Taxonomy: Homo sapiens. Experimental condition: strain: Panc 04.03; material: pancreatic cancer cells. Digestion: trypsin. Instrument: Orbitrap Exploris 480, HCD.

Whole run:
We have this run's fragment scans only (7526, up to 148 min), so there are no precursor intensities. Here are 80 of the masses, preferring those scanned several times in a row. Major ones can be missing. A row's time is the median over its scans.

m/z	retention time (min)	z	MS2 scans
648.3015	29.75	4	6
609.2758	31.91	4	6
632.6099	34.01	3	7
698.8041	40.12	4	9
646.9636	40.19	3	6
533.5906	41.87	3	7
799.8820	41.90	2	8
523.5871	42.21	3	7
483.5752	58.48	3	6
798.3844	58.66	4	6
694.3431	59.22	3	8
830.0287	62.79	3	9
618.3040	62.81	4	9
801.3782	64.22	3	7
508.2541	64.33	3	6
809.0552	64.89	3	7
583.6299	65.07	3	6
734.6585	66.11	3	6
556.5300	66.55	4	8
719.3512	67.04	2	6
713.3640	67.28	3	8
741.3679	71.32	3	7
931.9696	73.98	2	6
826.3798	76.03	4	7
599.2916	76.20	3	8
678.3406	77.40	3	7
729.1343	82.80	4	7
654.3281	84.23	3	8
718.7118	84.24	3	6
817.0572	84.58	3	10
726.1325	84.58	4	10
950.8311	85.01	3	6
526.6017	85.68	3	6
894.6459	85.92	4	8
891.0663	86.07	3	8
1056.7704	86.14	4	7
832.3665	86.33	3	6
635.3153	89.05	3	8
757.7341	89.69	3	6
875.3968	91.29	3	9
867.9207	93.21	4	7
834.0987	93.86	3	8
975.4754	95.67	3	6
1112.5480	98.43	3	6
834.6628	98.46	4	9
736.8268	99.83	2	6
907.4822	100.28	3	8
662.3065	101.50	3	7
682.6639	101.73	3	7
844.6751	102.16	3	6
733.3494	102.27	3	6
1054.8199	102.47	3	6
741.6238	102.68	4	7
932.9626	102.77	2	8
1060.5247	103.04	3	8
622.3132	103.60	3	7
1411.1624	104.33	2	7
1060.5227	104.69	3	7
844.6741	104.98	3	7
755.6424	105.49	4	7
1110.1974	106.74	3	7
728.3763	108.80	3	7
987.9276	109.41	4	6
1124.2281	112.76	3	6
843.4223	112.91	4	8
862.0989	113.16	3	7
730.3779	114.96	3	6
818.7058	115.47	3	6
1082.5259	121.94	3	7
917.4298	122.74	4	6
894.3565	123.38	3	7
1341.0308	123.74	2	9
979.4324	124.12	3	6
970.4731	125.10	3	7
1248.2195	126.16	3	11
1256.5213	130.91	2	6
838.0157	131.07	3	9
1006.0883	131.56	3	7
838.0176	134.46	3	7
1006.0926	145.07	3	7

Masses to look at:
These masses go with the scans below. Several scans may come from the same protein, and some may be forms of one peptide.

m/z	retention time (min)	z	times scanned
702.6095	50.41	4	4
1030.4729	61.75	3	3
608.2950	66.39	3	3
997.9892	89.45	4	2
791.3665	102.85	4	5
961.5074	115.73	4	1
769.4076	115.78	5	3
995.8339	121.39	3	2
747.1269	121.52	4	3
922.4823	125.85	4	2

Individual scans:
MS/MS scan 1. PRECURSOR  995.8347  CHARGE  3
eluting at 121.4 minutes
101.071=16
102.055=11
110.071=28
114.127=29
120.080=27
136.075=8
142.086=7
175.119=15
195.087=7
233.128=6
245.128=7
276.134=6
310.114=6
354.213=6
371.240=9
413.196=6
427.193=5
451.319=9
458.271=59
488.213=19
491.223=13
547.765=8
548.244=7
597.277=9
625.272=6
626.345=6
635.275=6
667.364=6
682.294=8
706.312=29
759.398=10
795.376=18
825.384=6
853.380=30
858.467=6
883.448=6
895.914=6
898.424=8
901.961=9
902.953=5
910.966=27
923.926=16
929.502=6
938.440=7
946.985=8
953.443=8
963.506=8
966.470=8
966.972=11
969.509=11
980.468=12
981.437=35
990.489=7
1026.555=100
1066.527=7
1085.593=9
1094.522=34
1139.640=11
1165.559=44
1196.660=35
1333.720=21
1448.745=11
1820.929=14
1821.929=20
Candidates, best first:
* (+304.21)-Y(+79.97)SAFQLAPFQDHGLPAVSVDSPVR: almost certain
Protein: USP6 N-terminal-like protein (USP6NL, Q92738)
Peak assignments: 1026.56 = y10 | 458.27 = y4 | 1165.56 = b7 | 981.44 = b5 | 1196.66 = y12 | 1094.52 = b6 | 853.38 = b4 | 706.31 = b3 | 110.07 = immonium H | 910.97 = y17^2 | 120.08 = immonium F | 1333.72 = y13 | 1821.93 = y17 iso1 | 488.21 = internal-PFQD | 101.07 = immonium Q | 923.93 = b13^2 | 175.12 = y1 | 1820.93 = y17 | 980.47 = b14^2 | 1448.75 = y14 | 1139.64 = y11 | 759.40 = y7 | 901.96 = y17-18^2 | 371.24 = y3 | 682.29 = internal-PFQDHG | 136.08 = immonium Y | 953.44 = a5 | 245.13 = internal-PF | 195.09 = internal-HG | 1066.53 = a6 | 548.24 = b1 | 825.38 = a4 | 667.36 = y13^2 | 276.13 = internal-FQ | 858.47 = y8 | 310.11 = internal-DHG | 929.50 = y9 | 625.27 = internal-PFQDH | 354.21 = y3-17 | 635.28 = b2

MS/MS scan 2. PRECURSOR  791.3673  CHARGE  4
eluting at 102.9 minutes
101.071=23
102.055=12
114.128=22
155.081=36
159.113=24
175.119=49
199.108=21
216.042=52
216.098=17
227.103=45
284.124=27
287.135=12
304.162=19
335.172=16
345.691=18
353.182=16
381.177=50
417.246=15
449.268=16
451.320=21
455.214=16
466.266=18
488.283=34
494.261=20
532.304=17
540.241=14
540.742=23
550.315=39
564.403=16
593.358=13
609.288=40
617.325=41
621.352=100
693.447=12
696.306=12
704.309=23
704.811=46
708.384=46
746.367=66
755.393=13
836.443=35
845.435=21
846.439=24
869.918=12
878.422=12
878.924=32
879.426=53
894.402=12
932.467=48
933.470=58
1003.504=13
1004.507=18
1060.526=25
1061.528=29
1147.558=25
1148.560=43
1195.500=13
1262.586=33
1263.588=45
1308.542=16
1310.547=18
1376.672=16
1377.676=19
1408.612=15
Candidates, best first:
* (+304.21)-GSTASQY(+79.97)DNVPGPELDSGASVEEALER: almost certain
Protein: USP6 N-terminal-like protein (USP6NL, Q92738)
Peak assignments: 621.35 = b4 | 746.37 = y6 | 216.04 = immonium Y(ph) | 381.18 = internal-PGPE | 175.12 = y1 | 932.47 = y8 | 708.38 = b5 | 1263.59 = y12 iso1 | 617.33 = y5 | 609.29 = internal-PGPELD | 550.32 = b3 | 836.44 = b6 | 488.28 = y4 | 1262.59 = y12 | 1061.53 = y10 iso1 | 284.12 = internal-GPE | 1147.56 = y11 | 1060.53 = y10 | 101.07 = immonium Q | 845.44 = y7 | 494.26 = internal-PGPEL | 304.16 = y2 | 216.10 = internal-SGA | 532.30 = b3-18 | 455.21 = internal-PELD | 1308.54 = b9 | 449.27 = b2 | 417.25 = y3 | 593.36 = a4 | 1003.50 = y9 | 102.06 = immonium E | 878.42 = y17^2 | 287.14 = y2-17

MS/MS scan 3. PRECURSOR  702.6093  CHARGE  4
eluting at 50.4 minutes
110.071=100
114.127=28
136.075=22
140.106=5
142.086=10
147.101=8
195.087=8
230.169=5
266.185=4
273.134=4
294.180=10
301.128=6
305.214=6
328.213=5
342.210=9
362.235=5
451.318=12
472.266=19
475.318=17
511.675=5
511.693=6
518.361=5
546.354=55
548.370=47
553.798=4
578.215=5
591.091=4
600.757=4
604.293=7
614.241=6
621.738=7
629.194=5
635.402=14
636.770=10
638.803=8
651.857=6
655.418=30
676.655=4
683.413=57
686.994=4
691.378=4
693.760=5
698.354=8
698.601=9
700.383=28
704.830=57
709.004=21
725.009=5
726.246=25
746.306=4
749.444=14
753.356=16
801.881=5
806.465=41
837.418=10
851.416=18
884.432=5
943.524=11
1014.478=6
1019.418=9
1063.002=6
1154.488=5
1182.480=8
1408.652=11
Candidates, best first:
* (+304.21)-GLAHPPSY(+79.97)SNPPVYHGNSPK(+304.21): almost certain
Protein: USP6 N-terminal-like protein (USP6NL, Q92738)
Peak assignments: 110.07 = immonium H | 683.41 = b4 | 704.83 = b10^2 | 546.35 = b3 | 548.37 = y2 | 806.47 = y5 | 655.42 = a4 | 700.38 = y10^2 | 726.25 = internal-PPSY(+79.97)SN | 136.08 = immonium Y | 709.00 = y16^3 | 472.27 = y6^2 | 851.42 = b13^2 | 475.32 = b2 | 753.36 = b11^2 | 749.44 = y4 | 635.40 = y3 | 451.32 = y1 | 1408.65 = b10 | 943.52 = y6 | 294.18 = internal-PPV | 698.60 = precursor-17^4 iso1 | 342.21 = b4^2 | 195.09 = internal-HG | 638.80 = b9-18^2 | 698.35 = precursor-17^4 | 604.29 = b8^2 | 305.21 = tag ion | 1014.48 = y15^2 | 301.13 = internal-YH | 651.86 = y9^2 | 1063.00 = y16^2 | 725.01 = b17^3 | 629.19 = internal-PSY(+79.97)SN | 362.24 = b1 | 518.36 = a3 | 801.88 = b12^2 | 691.38 = y10-18^2 | 686.99 = b16^3 | 273.13 = internal-YH-28 | 676.66 = y15^3 | 553.80 = y7^2

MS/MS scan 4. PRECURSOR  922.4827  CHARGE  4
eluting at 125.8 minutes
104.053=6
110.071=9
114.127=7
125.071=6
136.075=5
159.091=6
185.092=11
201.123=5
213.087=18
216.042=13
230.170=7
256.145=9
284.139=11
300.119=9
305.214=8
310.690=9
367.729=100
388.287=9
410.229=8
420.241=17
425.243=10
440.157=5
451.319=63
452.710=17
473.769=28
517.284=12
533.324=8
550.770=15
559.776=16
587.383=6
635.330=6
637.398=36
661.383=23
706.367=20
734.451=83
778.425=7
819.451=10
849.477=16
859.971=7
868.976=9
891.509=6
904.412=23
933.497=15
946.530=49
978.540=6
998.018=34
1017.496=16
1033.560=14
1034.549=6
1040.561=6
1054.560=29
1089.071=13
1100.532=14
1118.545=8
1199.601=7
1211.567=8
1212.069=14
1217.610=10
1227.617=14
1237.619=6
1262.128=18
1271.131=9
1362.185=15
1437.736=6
Candidates, best first:
* (+304.21)-DLQY(+79.97)ITVSK(+304.21)EELSSGDSLSPDPWK(+304.21): almost certain
Protein: Afadin (AFDN, P55196)
Peak assignments: 367.73 = y3^2 | 734.45 = y3 | 451.32 = y1 | 946.53 = y5 | 637.40 = y2 | 998.02 = b11^2 | 1054.56 = b12^2 | 473.77 = y5^2 | 904.41 = b4 | 661.38 = b3 | 213.09 = internal-PD | 1262.13 = b17-18^2 | 420.24 = b1 | 849.48 = y4 | 1017.50 = b5 | 933.50 = b10^2 | 1362.19 = b19-18^2 | 1033.56 = y6 | 1100.53 = b6-18 | 1227.62 = b16^2 | 216.04 = immonium Y(ph) | 1089.07 = b13-18^2 | 517.28 = y6^2 | 284.14 = internal-PW | 185.09 = internal-SP | 425.24 = y4^2 | 1217.61 = b7 | 868.98 = b9^2 | 300.12 = internal-SPD | 310.69 = y2-17^2 | 256.15 = internal-PW-28 | 1271.13 = b17^2 | 305.21 = tag ion | 533.32 = b2 | 1118.55 = b6 | 1199.60 = b7-18 | 859.97 = b9-18^2 | 778.43 = internal-SK(+304.21)EE | 159.09 = immonium W | 136.08 = immonium Y | 201.12 = internal-TV

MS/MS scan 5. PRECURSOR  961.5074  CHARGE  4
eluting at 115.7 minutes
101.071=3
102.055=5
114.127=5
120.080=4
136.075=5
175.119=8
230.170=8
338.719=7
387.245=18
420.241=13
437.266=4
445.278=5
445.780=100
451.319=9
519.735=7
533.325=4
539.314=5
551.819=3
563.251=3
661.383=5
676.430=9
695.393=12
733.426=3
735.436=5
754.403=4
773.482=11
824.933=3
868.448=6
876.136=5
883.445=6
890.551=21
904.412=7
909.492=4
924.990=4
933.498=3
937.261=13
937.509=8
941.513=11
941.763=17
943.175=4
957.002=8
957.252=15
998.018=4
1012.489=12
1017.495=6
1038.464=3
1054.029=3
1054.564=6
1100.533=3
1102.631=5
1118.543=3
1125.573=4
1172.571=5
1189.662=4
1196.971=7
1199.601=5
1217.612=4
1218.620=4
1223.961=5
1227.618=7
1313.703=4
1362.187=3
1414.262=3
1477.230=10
Relative to scan 4, this peptide measures about 156.10 Da heavier. Shared peaks include scan 4's b4, b5, b6, b7, b10^2, b11^2, b12^2 and b16^2. Shifted by that mass, divided by the ion's charge: that scan's y3 to 890.55 (y4 here), y3^2 to 445.78 (y4^2 here), y5 to 1102.63 (y6 here), y5^2 to 551.82 (y6^2 here), y6 to 1189.66 (y7 here).
Candidates, best first:
* (+304.21)-DLQY(+79.97)ITVSK(+304.21)EELSSGDSLSPDPWK(+304.21)R: almost certain
Protein: Afadin (AFDN, P55196)
Peak assignments: 445.78 = y4^2 | 890.55 = y4 | 957.25 = precursor-17^4 | 420.24 = b1 | 695.39 = y9^2 | 1477.23 = b21^2 | 957.00 = precursor-18^4 | 175.12 = y1 | 904.41 = b4 | 1227.62 = b16^2 | 1017.50 = b5 | 1054.56 = b12^2 | 868.45 = y13^2 | 136.08 = immonium Y | 1199.60 = b7-18 | 102.06 = immonium E | 1102.63 = y6 | 661.38 = b3 | 876.14 = y18^3 | 1218.62 = b16-18^2 | 437.27 = y4-17^2 | 1313.70 = y18^2 | 1217.61 = b7 | 924.99 = y14^2 | 533.33 = b2 | 1189.66 = y7 | 998.02 = b11^2 | 551.82 = y6^2 | 101.07 = immonium Q | 1100.53 = b6-18 | 1362.19 = b19-18^2 | 1054.03 = y16^2 | 824.93 = y12^2 | 1118.54 = b6 | 933.50 = b10^2

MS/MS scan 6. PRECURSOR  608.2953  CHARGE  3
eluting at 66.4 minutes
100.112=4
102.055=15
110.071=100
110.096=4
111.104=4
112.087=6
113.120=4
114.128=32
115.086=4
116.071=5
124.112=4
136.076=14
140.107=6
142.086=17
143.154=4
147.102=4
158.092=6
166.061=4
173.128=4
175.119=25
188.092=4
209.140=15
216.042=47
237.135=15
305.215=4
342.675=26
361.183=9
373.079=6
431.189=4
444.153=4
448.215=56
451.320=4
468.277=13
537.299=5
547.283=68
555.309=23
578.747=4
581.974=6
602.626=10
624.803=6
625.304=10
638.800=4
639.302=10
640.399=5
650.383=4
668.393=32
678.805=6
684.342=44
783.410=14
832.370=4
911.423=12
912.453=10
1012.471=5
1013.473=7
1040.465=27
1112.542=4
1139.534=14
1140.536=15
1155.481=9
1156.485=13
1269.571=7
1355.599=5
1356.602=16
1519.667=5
Candidates, best first:
* (+304.21)-YSLY(+79.97)EVHVSGER: almost certain
Protein: Afadin (AFDN, P55196)
Peak assignments: 110.07 = immonium H | 547.28 = y5 | 448.22 = y4 | 216.04 = immonium Y(ph) | 684.34 = y6 | 668.39 = b3 | 1040.47 = b5 | 342.68 = y6^2 | 175.12 = y1 | 555.31 = b2 | 209.14 = internal-VH-28 | 102.06 = immonium E | 1140.54 = b6 iso1 | 237.14 = internal-VH | 1139.53 = b6 | 136.08 = immonium Y | 783.41 = y7 | 468.28 = b1 | 1156.49 = y9 iso1 | 911.42 = b4 | 912.45 = y8 | 1155.48 = y9 | 361.18 = y3 | 373.08 = internal-Y(+79.97)E | 112.09 = immonium R-17 | 158.09 = y1-17 | 1355.60 = y11 | 1012.47 = a5 | 640.40 = a3 | 537.30 = b2-18 | 650.38 = b3-18 | 444.15 = internal-SLY(+79.97) | 431.19 = y4-17 | 638.80 = b7^2 | 305.22 = tag ion

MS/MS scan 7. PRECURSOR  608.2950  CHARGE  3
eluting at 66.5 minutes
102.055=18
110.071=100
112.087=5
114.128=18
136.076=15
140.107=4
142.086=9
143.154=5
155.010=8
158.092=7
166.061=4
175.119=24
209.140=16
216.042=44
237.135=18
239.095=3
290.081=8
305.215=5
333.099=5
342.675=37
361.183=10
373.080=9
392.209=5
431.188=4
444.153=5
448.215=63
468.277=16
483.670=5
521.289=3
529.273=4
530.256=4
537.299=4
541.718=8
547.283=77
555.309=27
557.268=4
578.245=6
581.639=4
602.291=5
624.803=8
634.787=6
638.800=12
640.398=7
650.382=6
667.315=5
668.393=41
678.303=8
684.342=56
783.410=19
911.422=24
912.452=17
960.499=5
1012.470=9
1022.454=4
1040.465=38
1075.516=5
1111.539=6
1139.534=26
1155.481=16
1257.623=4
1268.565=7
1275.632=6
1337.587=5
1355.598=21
Same precursor as scan 6 and at about the same time. Recurring here: that scan's y4, y5, y6, y6^2, y7, y8, y9 and y11.
Candidates, best first:
* (+304.21)-YSLY(+79.97)EVHVSGER: almost certain
Protein: Afadin (AFDN, P55196)
Peak assignments: 110.07 = immonium H | 547.28 = y5 | 448.22 = y4 | 684.34 = y6 | 216.04 = immonium Y(ph) | 668.39 = b3 | 1040.47 = b5 | 342.68 = y6^2 | 555.31 = b2 | 1139.53 = b6 | 175.12 = y1 | 911.42 = b4 | 1355.60 = y11 | 783.41 = y7 | 102.06 = immonium E | 237.14 = internal-VH | 912.45 = y8 | 468.28 = b1 | 209.14 = internal-VH-28 | 1155.48 = y9 | 136.08 = immonium Y | 638.80 = b7^2 | 361.18 = y3 | 373.08 = internal-Y(+79.97)E | 1012.47 = a5 | 678.30 = y11^2 | 1268.57 = y10 | 158.09 = y1-17 | 640.40 = a3 | 650.38 = b3-18 | 578.25 = y9^2 | 1111.54 = a6 | 634.79 = y10^2 | 667.32 = y6-17 | 112.09 = immonium R-17 | 602.29 = precursor-18^3 | 305.22 = tag ion | 444.15 = internal-SLY(+79.97) | 392.21 = y7^2 | 1337.59 = y11-18 | 1022.45 = b5-18 | 431.19 = y4-17 | 530.26 = y5-17 | 537.30 = b2-18 | 529.27 = y5-18

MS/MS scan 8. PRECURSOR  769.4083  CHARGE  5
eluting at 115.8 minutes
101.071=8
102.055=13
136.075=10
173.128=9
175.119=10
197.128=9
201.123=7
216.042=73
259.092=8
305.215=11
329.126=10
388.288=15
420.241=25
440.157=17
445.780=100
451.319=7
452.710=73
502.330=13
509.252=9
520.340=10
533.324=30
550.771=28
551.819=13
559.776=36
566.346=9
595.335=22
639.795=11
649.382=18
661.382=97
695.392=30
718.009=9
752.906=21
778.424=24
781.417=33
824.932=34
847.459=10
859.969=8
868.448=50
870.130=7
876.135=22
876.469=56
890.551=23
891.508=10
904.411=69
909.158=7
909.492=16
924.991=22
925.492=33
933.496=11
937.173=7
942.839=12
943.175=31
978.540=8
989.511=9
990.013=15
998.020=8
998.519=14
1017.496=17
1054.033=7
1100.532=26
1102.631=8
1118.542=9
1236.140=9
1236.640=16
The same neutral mass as scan 5, at another charge and at about the same time. The peaks in common include scan 5's y6, y6^2, y9^2, y12^2, y13^2, y14^2, y16^2 and y18^3.
Candidates, best first:
* (+304.21)-DLQY(+79.97)ITVSK(+304.21)EELSSGDSLSPDPWK(+304.21)R: almost certain
Protein: Afadin (AFDN, P55196)
Peak assignments: 445.78 = y4^2 | 661.38 = b3 | 216.04 = immonium Y(ph) | 904.41 = b4 | 876.47 = y18^3 iso1 | 868.45 = y13^2 | 824.93 = y12^2 | 925.49 = y14^2 iso1 | 781.42 = y11^2 | 943.18 = y20^3 iso1 | 695.39 = y9^2 | 533.32 = b2 | 1100.53 = b6-18 | 420.24 = b1 | 778.42 = internal-SK(+304.21)EE | 890.55 = y4 | 595.34 = y7^2 | 924.99 = y14^2 | 876.14 = y18^3 | 752.91 = y10^2 | 649.38 = internal-SK(+304.21)E | 1017.50 = b5 | 909.49 = y19^3 iso1 | 990.01 = y15^2 iso1 | 998.52 = b11^2 iso1 | 502.33 = internal-SK(+304.21)-18 | 551.82 = y6^2 | 102.06 = immonium E | 942.84 = y20^3 | 933.50 = b10^2 | 305.22 = tag ion | 175.12 = y1 | 136.08 = immonium Y | 520.34 = internal-SK(+304.21) | 989.51 = y15^2 | 173.13 = internal-TV-28 | 1118.54 = b6 | 859.97 = b9-18^2 | 101.07 = immonium Q | 998.02 = b11^2 | 259.09 = internal-EE | 1102.63 = y6 | 201.12 = internal-TV | 909.16 = y19^3 | 1054.03 = y16^2

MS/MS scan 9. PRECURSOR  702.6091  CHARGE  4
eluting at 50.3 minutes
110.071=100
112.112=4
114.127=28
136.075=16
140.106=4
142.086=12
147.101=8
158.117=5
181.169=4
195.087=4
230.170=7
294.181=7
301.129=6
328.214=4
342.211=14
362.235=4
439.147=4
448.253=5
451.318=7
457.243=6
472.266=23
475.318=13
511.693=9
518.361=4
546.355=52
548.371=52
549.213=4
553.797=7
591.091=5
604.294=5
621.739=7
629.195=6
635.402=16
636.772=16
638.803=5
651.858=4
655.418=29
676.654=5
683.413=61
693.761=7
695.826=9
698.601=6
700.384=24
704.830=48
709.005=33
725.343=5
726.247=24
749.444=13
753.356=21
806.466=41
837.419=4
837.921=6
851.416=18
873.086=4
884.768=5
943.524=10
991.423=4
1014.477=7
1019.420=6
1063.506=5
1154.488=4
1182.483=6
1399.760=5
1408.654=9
Same precursor as scan 3 and at about the same time. The peaks in common include scan 3's y6, y6^2, y7^2, y9^2, y10^2, y15^2, y15^3 and y16^3.
Candidates, best first:
* (+304.21)-GLAHPPSY(+79.97)SNPPVYHGNSPK(+304.21): almost certain
Protein: USP6 N-terminal-like protein (USP6NL, Q92738)
Peak assignments: 110.07 = immonium H | 683.41 = b4 | 548.37 = y2 | 546.36 = b3 | 704.83 = b10^2 | 806.47 = y5 | 709.01 = y16^3 | 655.42 = a4 | 700.38 = y10^2 | 726.25 = internal-PPSY(+79.97)SN | 472.27 = y6^2 | 753.36 = b11^2 | 851.42 = b13^2 | 635.40 = y3 | 136.08 = immonium Y | 342.21 = b4^2 | 749.44 = y4 | 475.32 = b2 | 943.52 = y6 | 695.83 = b10-18^2 | 1408.65 = b10 | 294.18 = internal-PPV | 451.32 = y1 | 553.80 = y7^2 | 1014.48 = y15^2 | 301.13 = internal-YH | 629.20 = internal-PSY(+79.97)SN | 457.24 = internal-PPVY | 604.29 = b8^2 | 1399.76 = y10 | 676.65 = y15^3 | 638.80 = b9-18^2 | 195.09 = internal-HG | 518.36 = a3 | 362.24 = b1 | 651.86 = y9^2

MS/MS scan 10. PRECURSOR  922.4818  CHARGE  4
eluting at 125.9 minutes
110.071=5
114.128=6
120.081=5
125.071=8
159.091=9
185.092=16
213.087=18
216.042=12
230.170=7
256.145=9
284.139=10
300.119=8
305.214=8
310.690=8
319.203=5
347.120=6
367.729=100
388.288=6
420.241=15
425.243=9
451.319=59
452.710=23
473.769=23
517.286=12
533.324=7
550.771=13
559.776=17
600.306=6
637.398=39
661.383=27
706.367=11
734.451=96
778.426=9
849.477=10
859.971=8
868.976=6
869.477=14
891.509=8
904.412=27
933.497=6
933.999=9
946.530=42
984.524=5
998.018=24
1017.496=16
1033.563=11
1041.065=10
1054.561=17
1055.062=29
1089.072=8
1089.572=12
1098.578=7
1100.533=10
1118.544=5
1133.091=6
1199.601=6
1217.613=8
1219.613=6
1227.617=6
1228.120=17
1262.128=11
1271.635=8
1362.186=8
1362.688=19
The same precursor as scan 4 and at about the same time. Recurring here: scan 4's y3, y3^2, y4, y4^2, y5, y5^2, y6 and y6^2.
Candidates, best first:
* (+304.21)-DLQY(+79.97)ITVSK(+304.21)EELSSGDSLSPDPWK(+304.21): almost certain
Protein: Afadin (AFDN, P55196)
Peak assignments: 367.73 = y3^2 | 734.45 = y3 | 451.32 = y1 | 946.53 = y5 | 637.40 = y2 | 1055.06 = b12^2 iso1 | 661.38 = b3 | 904.41 = b4 | 998.02 = b11^2 | 473.77 = y5^2 | 1362.69 = b19-17^2 | 213.09 = internal-PD | 1228.12 = b16^2 iso1 | 1054.56 = b12^2 | 1017.50 = b5 | 185.09 = internal-SP | 420.24 = b1 | 216.04 = immonium Y(ph) | 1089.57 = b13-17^2 | 517.29 = y6^2 | 1033.56 = y6 | 1262.13 = b17-18^2 | 284.14 = internal-PW | 849.48 = y4 | 1100.53 = b6-18 | 425.24 = y4^2 | 934.00 = b10^2 iso1 | 256.15 = internal-PW-28 | 159.09 = immonium W | 778.43 = internal-SK(+304.21)EE | 859.97 = b9-18^2 | 1089.07 = b13-18^2 | 300.12 = internal-SPD | 305.21 = tag ion | 1217.61 = b7 | 1362.19 = b19-18^2 | 310.69 = y2-17^2 | 533.32 = b2 | 1227.62 = b16^2 | 933.50 = b10^2 | 868.98 = b9^2 | 347.12 = internal-SSGD | 1199.60 = b7-18 | 1118.54 = b6 | 319.20 = y2^2

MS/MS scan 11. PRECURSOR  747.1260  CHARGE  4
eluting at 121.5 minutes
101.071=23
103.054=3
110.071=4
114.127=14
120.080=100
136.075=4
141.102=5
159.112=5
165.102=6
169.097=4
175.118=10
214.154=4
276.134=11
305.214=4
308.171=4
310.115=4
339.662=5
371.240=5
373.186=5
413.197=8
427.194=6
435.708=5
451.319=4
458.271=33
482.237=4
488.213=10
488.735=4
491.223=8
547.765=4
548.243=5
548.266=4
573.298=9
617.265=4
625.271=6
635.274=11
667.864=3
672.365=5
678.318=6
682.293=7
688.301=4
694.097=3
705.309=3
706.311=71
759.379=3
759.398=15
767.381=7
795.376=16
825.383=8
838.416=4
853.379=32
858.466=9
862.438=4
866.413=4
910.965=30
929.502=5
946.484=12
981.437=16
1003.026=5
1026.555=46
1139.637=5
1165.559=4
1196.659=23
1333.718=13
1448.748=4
The same neutral mass as scan 1, in a different charge state and at about the same time. Shared peaks include scan 1's y8, y9, y10, y11, y12, y13, y14 and y17^2.
Candidates, best first:
* (+304.21)-Y(+79.97)SAFQLAPFQDHGLPAVSVDSPVR: almost certain
Protein: USP6 N-terminal-like protein (USP6NL, Q92738)
Peak assignments: 120.08 = immonium F | 706.31 = b3 | 1026.56 = y10 | 458.27 = y4 | 853.38 = b4 | 910.97 = y17^2 | 1196.66 = y12 | 101.07 = immonium Q | 981.44 = b5 | 759.40 = y7 | 1333.72 = y13 | 946.48 = y18^2 | 635.27 = b2 | 276.13 = internal-FQ | 175.12 = y1 | 488.21 = internal-PFQD | 573.30 = y5 | 858.47 = y8 | 825.38 = a4 | 682.29 = internal-PFQDHG | 625.27 = internal-PFQDH | 678.32 = a3 | 672.37 = y6 | 141.10 = internal-AP-28 | 548.24 = b1 | 1139.64 = y11 | 929.50 = y9 | 373.19 = internal-PFQ | 371.24 = y3 | 1003.03 = y19^2 | 688.30 = b3-18 | 862.44 = y16^2 | 1448.75 = y14 | 169.10 = internal-AP | 305.21 = tag ion | 310.12 = internal-DHG | 136.08 = immonium Y | 110.07 = immonium H | 1165.56 = b7 | 617.27 = b2-18 | 308.17 = internal-HGL

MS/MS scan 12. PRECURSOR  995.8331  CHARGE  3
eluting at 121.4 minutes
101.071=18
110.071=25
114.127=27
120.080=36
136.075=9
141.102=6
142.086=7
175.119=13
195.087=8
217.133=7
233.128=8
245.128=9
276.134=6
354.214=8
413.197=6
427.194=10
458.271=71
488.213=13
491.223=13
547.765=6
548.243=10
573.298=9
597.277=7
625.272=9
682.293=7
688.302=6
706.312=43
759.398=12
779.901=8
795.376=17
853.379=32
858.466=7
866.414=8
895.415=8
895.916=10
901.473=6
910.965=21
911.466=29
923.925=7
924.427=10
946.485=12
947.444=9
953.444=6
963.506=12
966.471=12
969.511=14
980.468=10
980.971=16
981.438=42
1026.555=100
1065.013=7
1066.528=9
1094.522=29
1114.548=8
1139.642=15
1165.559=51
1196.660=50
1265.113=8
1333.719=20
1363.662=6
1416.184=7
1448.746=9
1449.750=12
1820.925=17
Same neutral mass as scan 11, in a different charge state and at about the same time. Shared peaks include that scan's y8, y10, y11, y12, y13, y14, y17^2 and y18^2.
Candidates, best first:
* (+304.21)-Y(+79.97)SAFQLAPFQDHGLPAVSVDSPVR: almost certain
Protein: USP6 N-terminal-like protein (USP6NL, Q92738)
Peak assignments: 1026.56 = y10 | 458.27 = y4 | 1165.56 = b7 | 1196.66 = y12 | 706.31 = b3 | 981.44 = b5 | 120.08 = immonium F | 853.38 = b4 | 911.47 = y17^2 iso1 | 1094.52 = b6 | 110.07 = immonium H | 910.97 = y17^2 | 1333.72 = y13 | 101.07 = immonium Q | 1820.93 = y17 | 980.97 = b14^2 iso1 | 1139.64 = y11 | 488.21 = internal-PFQD | 175.12 = y1 | 946.49 = y18^2 | 1449.75 = y14 iso1 | 759.40 = y7 | 895.92 = b12^2 iso1 | 980.47 = b14^2 | 924.43 = b13^2 iso1 | 548.24 = b1 | 136.08 = immonium Y | 245.13 = internal-PF | 625.27 = internal-PFQDH | 1448.75 = y14 | 1066.53 = a6 | 573.30 = y5 | 779.90 = y15-18^2 | 195.09 = internal-HG | 895.42 = b12^2 | 354.21 = y3-17 | 682.29 = internal-PFQDHG | 217.13 = internal-PF-28 | 858.47 = y8 | 923.93 = b13^2 | 953.44 = a5 | 688.30 = b3-18 | 276.13 = internal-FQ

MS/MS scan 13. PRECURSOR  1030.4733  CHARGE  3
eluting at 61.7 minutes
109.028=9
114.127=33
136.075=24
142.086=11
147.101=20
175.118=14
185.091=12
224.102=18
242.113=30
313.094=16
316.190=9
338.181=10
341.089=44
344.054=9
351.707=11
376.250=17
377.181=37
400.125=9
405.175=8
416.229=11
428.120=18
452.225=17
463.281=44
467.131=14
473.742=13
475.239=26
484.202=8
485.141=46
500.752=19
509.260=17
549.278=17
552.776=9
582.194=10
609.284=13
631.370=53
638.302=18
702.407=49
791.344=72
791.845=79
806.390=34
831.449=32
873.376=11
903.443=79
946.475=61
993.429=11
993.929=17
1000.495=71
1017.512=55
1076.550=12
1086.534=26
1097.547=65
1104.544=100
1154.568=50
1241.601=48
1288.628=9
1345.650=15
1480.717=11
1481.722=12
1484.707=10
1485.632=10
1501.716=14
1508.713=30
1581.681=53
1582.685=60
Candidates, best first:
* (+304.21)-ASPAAEDASPSGYPY(+79.97)SGPPPPAYHYR: highly likely
Protein: USP6 N-terminal-like protein (USP6NL, Q92738)
Peak assignments: 1104.54 = b9 | 791.85 = y13^2 iso1 | 903.44 = y7 | 791.34 = y13^2 | 1000.50 = y8 | 1097.55 = y9 | 946.48 = b7 | 1582.69 = y13 iso1 | 1017.51 = b8 | 1581.68 = y13 | 631.37 = b4 | 1154.57 = y10 | 702.41 = b5 | 1241.60 = y11 | 485.14 = internal-PY(+79.97)SG | 341.09 = internal-PY(+79.97) | 463.28 = b2 | 806.39 = y6 | 831.45 = b6 | 1508.71 = b13 | 242.11 = internal-PSG | 475.24 = y3 | 1086.53 = b9-18 | 136.08 = immonium Y | 500.75 = y8^2 | 428.12 = internal-PY(+79.97)S | 224.10 = internal-PSG-18 | 638.30 = y4 | 993.93 = y17^2 iso1 | 376.25 = b1 | 549.28 = y9^2 | 452.23 = y7^2 | 313.09 = internal-PY(+79.97)-28 | 1345.65 = b12 | 175.12 = y1 | 185.09 = internal-SP | 1481.72 = a13 iso1 | 1076.55 = a9 | 1480.72 = a13 | 993.43 = y17^2 | 582.19 = internal-PY(+79.97)SGP | 338.18 = y2 | 1288.63 = b11 | 484.20 = internal-PAAED | 405.18 = internal-PSGY

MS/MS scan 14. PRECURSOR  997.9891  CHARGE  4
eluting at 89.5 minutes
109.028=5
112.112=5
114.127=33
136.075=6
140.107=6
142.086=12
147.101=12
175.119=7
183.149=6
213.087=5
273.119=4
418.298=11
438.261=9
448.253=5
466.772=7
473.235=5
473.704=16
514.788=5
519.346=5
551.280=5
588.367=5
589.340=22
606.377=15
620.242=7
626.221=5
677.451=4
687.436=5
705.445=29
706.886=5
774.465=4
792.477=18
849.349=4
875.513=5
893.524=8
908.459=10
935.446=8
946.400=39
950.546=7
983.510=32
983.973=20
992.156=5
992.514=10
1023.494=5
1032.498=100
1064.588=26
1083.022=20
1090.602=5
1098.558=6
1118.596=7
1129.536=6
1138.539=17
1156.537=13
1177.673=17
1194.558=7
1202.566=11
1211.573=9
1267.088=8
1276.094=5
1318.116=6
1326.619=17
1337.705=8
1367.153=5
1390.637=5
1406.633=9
Candidates, best first:
* (+304.21)-ITSVSTGNLC(+57.02)TEEQTPPPRPEAYPIPTQTY(+79.97)TR: almost certain
Protein: Afadin (AFDN, P55196)
Peak assignments: 1032.50 = y17^2 | 946.40 = y7 | 705.45 = b4 | 1064.59 = b8 | 983.97 = y16^2 | 1083.02 = y18^2 | 792.48 = b5 | 1326.62 = y22^2 | 1177.67 = b9 | 473.70 = y7^2 | 606.38 = b3 | 1156.54 = y9 | 1202.57 = y20-18^2 | 418.30 = b1 | 1211.57 = y20^2 | 1406.63 = y23^2 | 1337.71 = b10 | 1267.09 = y21-18^2 | 893.52 = b6 | 935.45 = y15^2 | 620.24 = y4 | 950.55 = b7 | 175.12 = y1 | 136.08 = immonium Y | 1318.12 = y22-17^2 | 687.44 = b4-18 | 1276.09 = y21^2 | 519.35 = b2 | 875.51 = b6-18 | 588.37 = b3-18 | 1023.49 = y17-18^2 | 1390.64 = y11 | 273.12 = internal-TGN | 849.35 = y6 | 774.47 = b5-18 | 677.45 = a4

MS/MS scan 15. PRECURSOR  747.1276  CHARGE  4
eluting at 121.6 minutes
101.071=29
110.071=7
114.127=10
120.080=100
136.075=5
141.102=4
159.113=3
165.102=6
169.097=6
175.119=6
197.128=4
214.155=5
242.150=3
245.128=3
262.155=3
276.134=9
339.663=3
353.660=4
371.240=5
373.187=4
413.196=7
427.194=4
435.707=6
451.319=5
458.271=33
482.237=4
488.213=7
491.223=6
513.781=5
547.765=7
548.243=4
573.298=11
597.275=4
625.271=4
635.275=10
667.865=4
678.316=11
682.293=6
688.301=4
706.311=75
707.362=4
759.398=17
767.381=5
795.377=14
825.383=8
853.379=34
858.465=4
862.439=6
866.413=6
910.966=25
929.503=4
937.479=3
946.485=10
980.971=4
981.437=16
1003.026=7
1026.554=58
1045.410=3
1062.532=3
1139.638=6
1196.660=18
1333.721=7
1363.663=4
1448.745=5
Same neutral mass as scan 1, at another charge and at about the same time. Recurring here: that scan's y8, y9, y10, y11, y12, y13, y14 and y17^2.
Candidates, best first:
* (+304.21)-Y(+79.97)SAFQLAPFQDHGLPAVSVDSPVR: almost certain
Protein: USP6 N-terminal-like protein (USP6NL, Q92738)
Peak assignments: 120.08 = immonium F | 706.31 = b3 | 1026.55 = y10 | 853.38 = b4 | 458.27 = y4 | 101.07 = immonium Q | 910.97 = y17^2 | 1196.66 = y12 | 759.40 = y7 | 981.44 = b5 | 678.32 = a3 | 573.30 = y5 | 635.28 = b2 | 946.49 = y18^2 | 276.13 = internal-FQ | 825.38 = a4 | 110.07 = immonium H | 488.21 = internal-PFQD | 1003.03 = y19^2 | 1333.72 = y13 | 682.29 = internal-PFQDHG | 862.44 = y16^2 | 169.10 = internal-AP | 175.12 = y1 | 1139.64 = y11 | 1448.75 = y14 | 371.24 = y3 | 136.08 = immonium Y | 214.16 = internal-QL-28 | 513.78 = y10^2 | 625.27 = internal-PFQDH | 688.30 = b3-18 | 373.19 = internal-PFQ | 548.24 = b1 | 929.50 = y9 | 141.10 = internal-AP-28 | 858.47 = y8 | 197.13 = internal-PV | 245.13 = internal-PF | 242.15 = internal-QL | 937.48 = y18-18^2

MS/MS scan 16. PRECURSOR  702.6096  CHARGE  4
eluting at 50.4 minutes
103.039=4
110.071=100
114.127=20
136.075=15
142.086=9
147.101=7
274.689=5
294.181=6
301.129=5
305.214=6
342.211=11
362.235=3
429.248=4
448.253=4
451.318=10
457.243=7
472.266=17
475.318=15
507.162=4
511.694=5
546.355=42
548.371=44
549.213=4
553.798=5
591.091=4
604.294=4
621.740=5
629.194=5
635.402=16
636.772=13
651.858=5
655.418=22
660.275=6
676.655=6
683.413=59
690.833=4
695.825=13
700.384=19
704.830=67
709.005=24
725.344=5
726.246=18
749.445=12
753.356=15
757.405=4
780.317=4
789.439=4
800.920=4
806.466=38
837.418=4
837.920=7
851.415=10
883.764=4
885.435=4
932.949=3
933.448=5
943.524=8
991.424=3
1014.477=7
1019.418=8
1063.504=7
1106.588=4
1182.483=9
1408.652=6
Same precursor as scan 3 and at about the same time. Shared peaks include scan 3's y6, y6^2, y7^2, y9^2, y10^2, y15^2, y15^3 and y16^3.
Candidates, best first:
* (+304.21)-GLAHPPSY(+79.97)SNPPVYHGNSPK(+304.21): almost certain
Protein: USP6 N-terminal-like protein (USP6NL, Q92738)
Peak assignments: 110.07 = immonium H | 704.83 = b10^2 | 683.41 = b4 | 548.37 = y2 | 546.36 = b3 | 806.47 = y5 | 709.01 = y16^3 | 655.42 = a4 | 700.38 = y10^2 | 726.25 = internal-PPSY(+79.97)SN | 472.27 = y6^2 | 635.40 = y3 | 136.08 = immonium Y | 475.32 = b2 | 753.36 = b11^2 | 695.83 = b10-18^2 | 749.45 = y4 | 342.21 = b4^2 | 451.32 = y1 | 851.42 = b13^2 | 943.52 = y6 | 457.24 = internal-PPVY | 1014.48 = y15^2 | 294.18 = internal-PPV | 1408.65 = b10 | 305.21 = tag ion | 676.66 = y15^3 | 933.45 = b14^2 iso1 | 651.86 = y9^2 | 301.13 = internal-YH | 629.19 = internal-PSY(+79.97)SN | 553.80 = y7^2 | 274.69 = y2^2 | 789.44 = y5-17 | 1106.59 = y7 | 604.29 = b8^2 | 800.92 = y12^2 | 757.41 = y11^2 | 362.24 = b1 | 932.95 = b14^2

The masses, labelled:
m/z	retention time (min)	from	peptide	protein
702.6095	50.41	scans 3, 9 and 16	(+304.21)-GLAHPPSY(+79.97)SNPPVYHGNSPK(+304.21)	USP6NL
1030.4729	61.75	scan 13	(+304.21)-ASPAAEDASPSGYPY(+79.97)SGPPPPAYHYR	USP6NL
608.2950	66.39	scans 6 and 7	(+304.21)-YSLY(+79.97)EVHVSGER	AFDN
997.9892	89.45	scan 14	(+304.21)-ITSVSTGNLC(+57.02)TEEQTPPPRPEAYPIPTQTY(+79.97)TR	AFDN
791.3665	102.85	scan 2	(+304.21)-GSTASQY(+79.97)DNVPGPELDSGASVEEALER	USP6NL
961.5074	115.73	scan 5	(+304.21)-DLQY(+79.97)ITVSK(+304.21)EELSSGDSLSPDPWK(+304.21)R	AFDN
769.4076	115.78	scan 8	(+304.21)-DLQY(+79.97)ITVSK(+304.21)EELSSGDSLSPDPWK(+304.21)R	AFDN
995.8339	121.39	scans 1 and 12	(+304.21)-Y(+79.97)SAFQLAPFQDHGLPAVSVDSPVR	USP6NL
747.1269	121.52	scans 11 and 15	(+304.21)-Y(+79.97)SAFQLAPFQDHGLPAVSVDSPVR	USP6NL
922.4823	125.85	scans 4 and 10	(+304.21)-DLQY(+79.97)ITVSK(+304.21)EELSSGDSLSPDPWK(+304.21)	AFDN

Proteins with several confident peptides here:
- Scans 1, 2, 3, 9, 11, 12, 13, 15 and 16: 4 peptides of USP6 N-terminal-like protein (USP6NL, Q92738). These scans cover residues 545-571, 625-644, 764-787 and 790-815 of its 828 residues.
- Scans 4, 5, 6, 7, 8, 10 and 14: 4 peptides of Afadin (AFDN, P55196). These scans cover residues 91-102, 1197-1228 and 1494-1518 of its 1824 residues.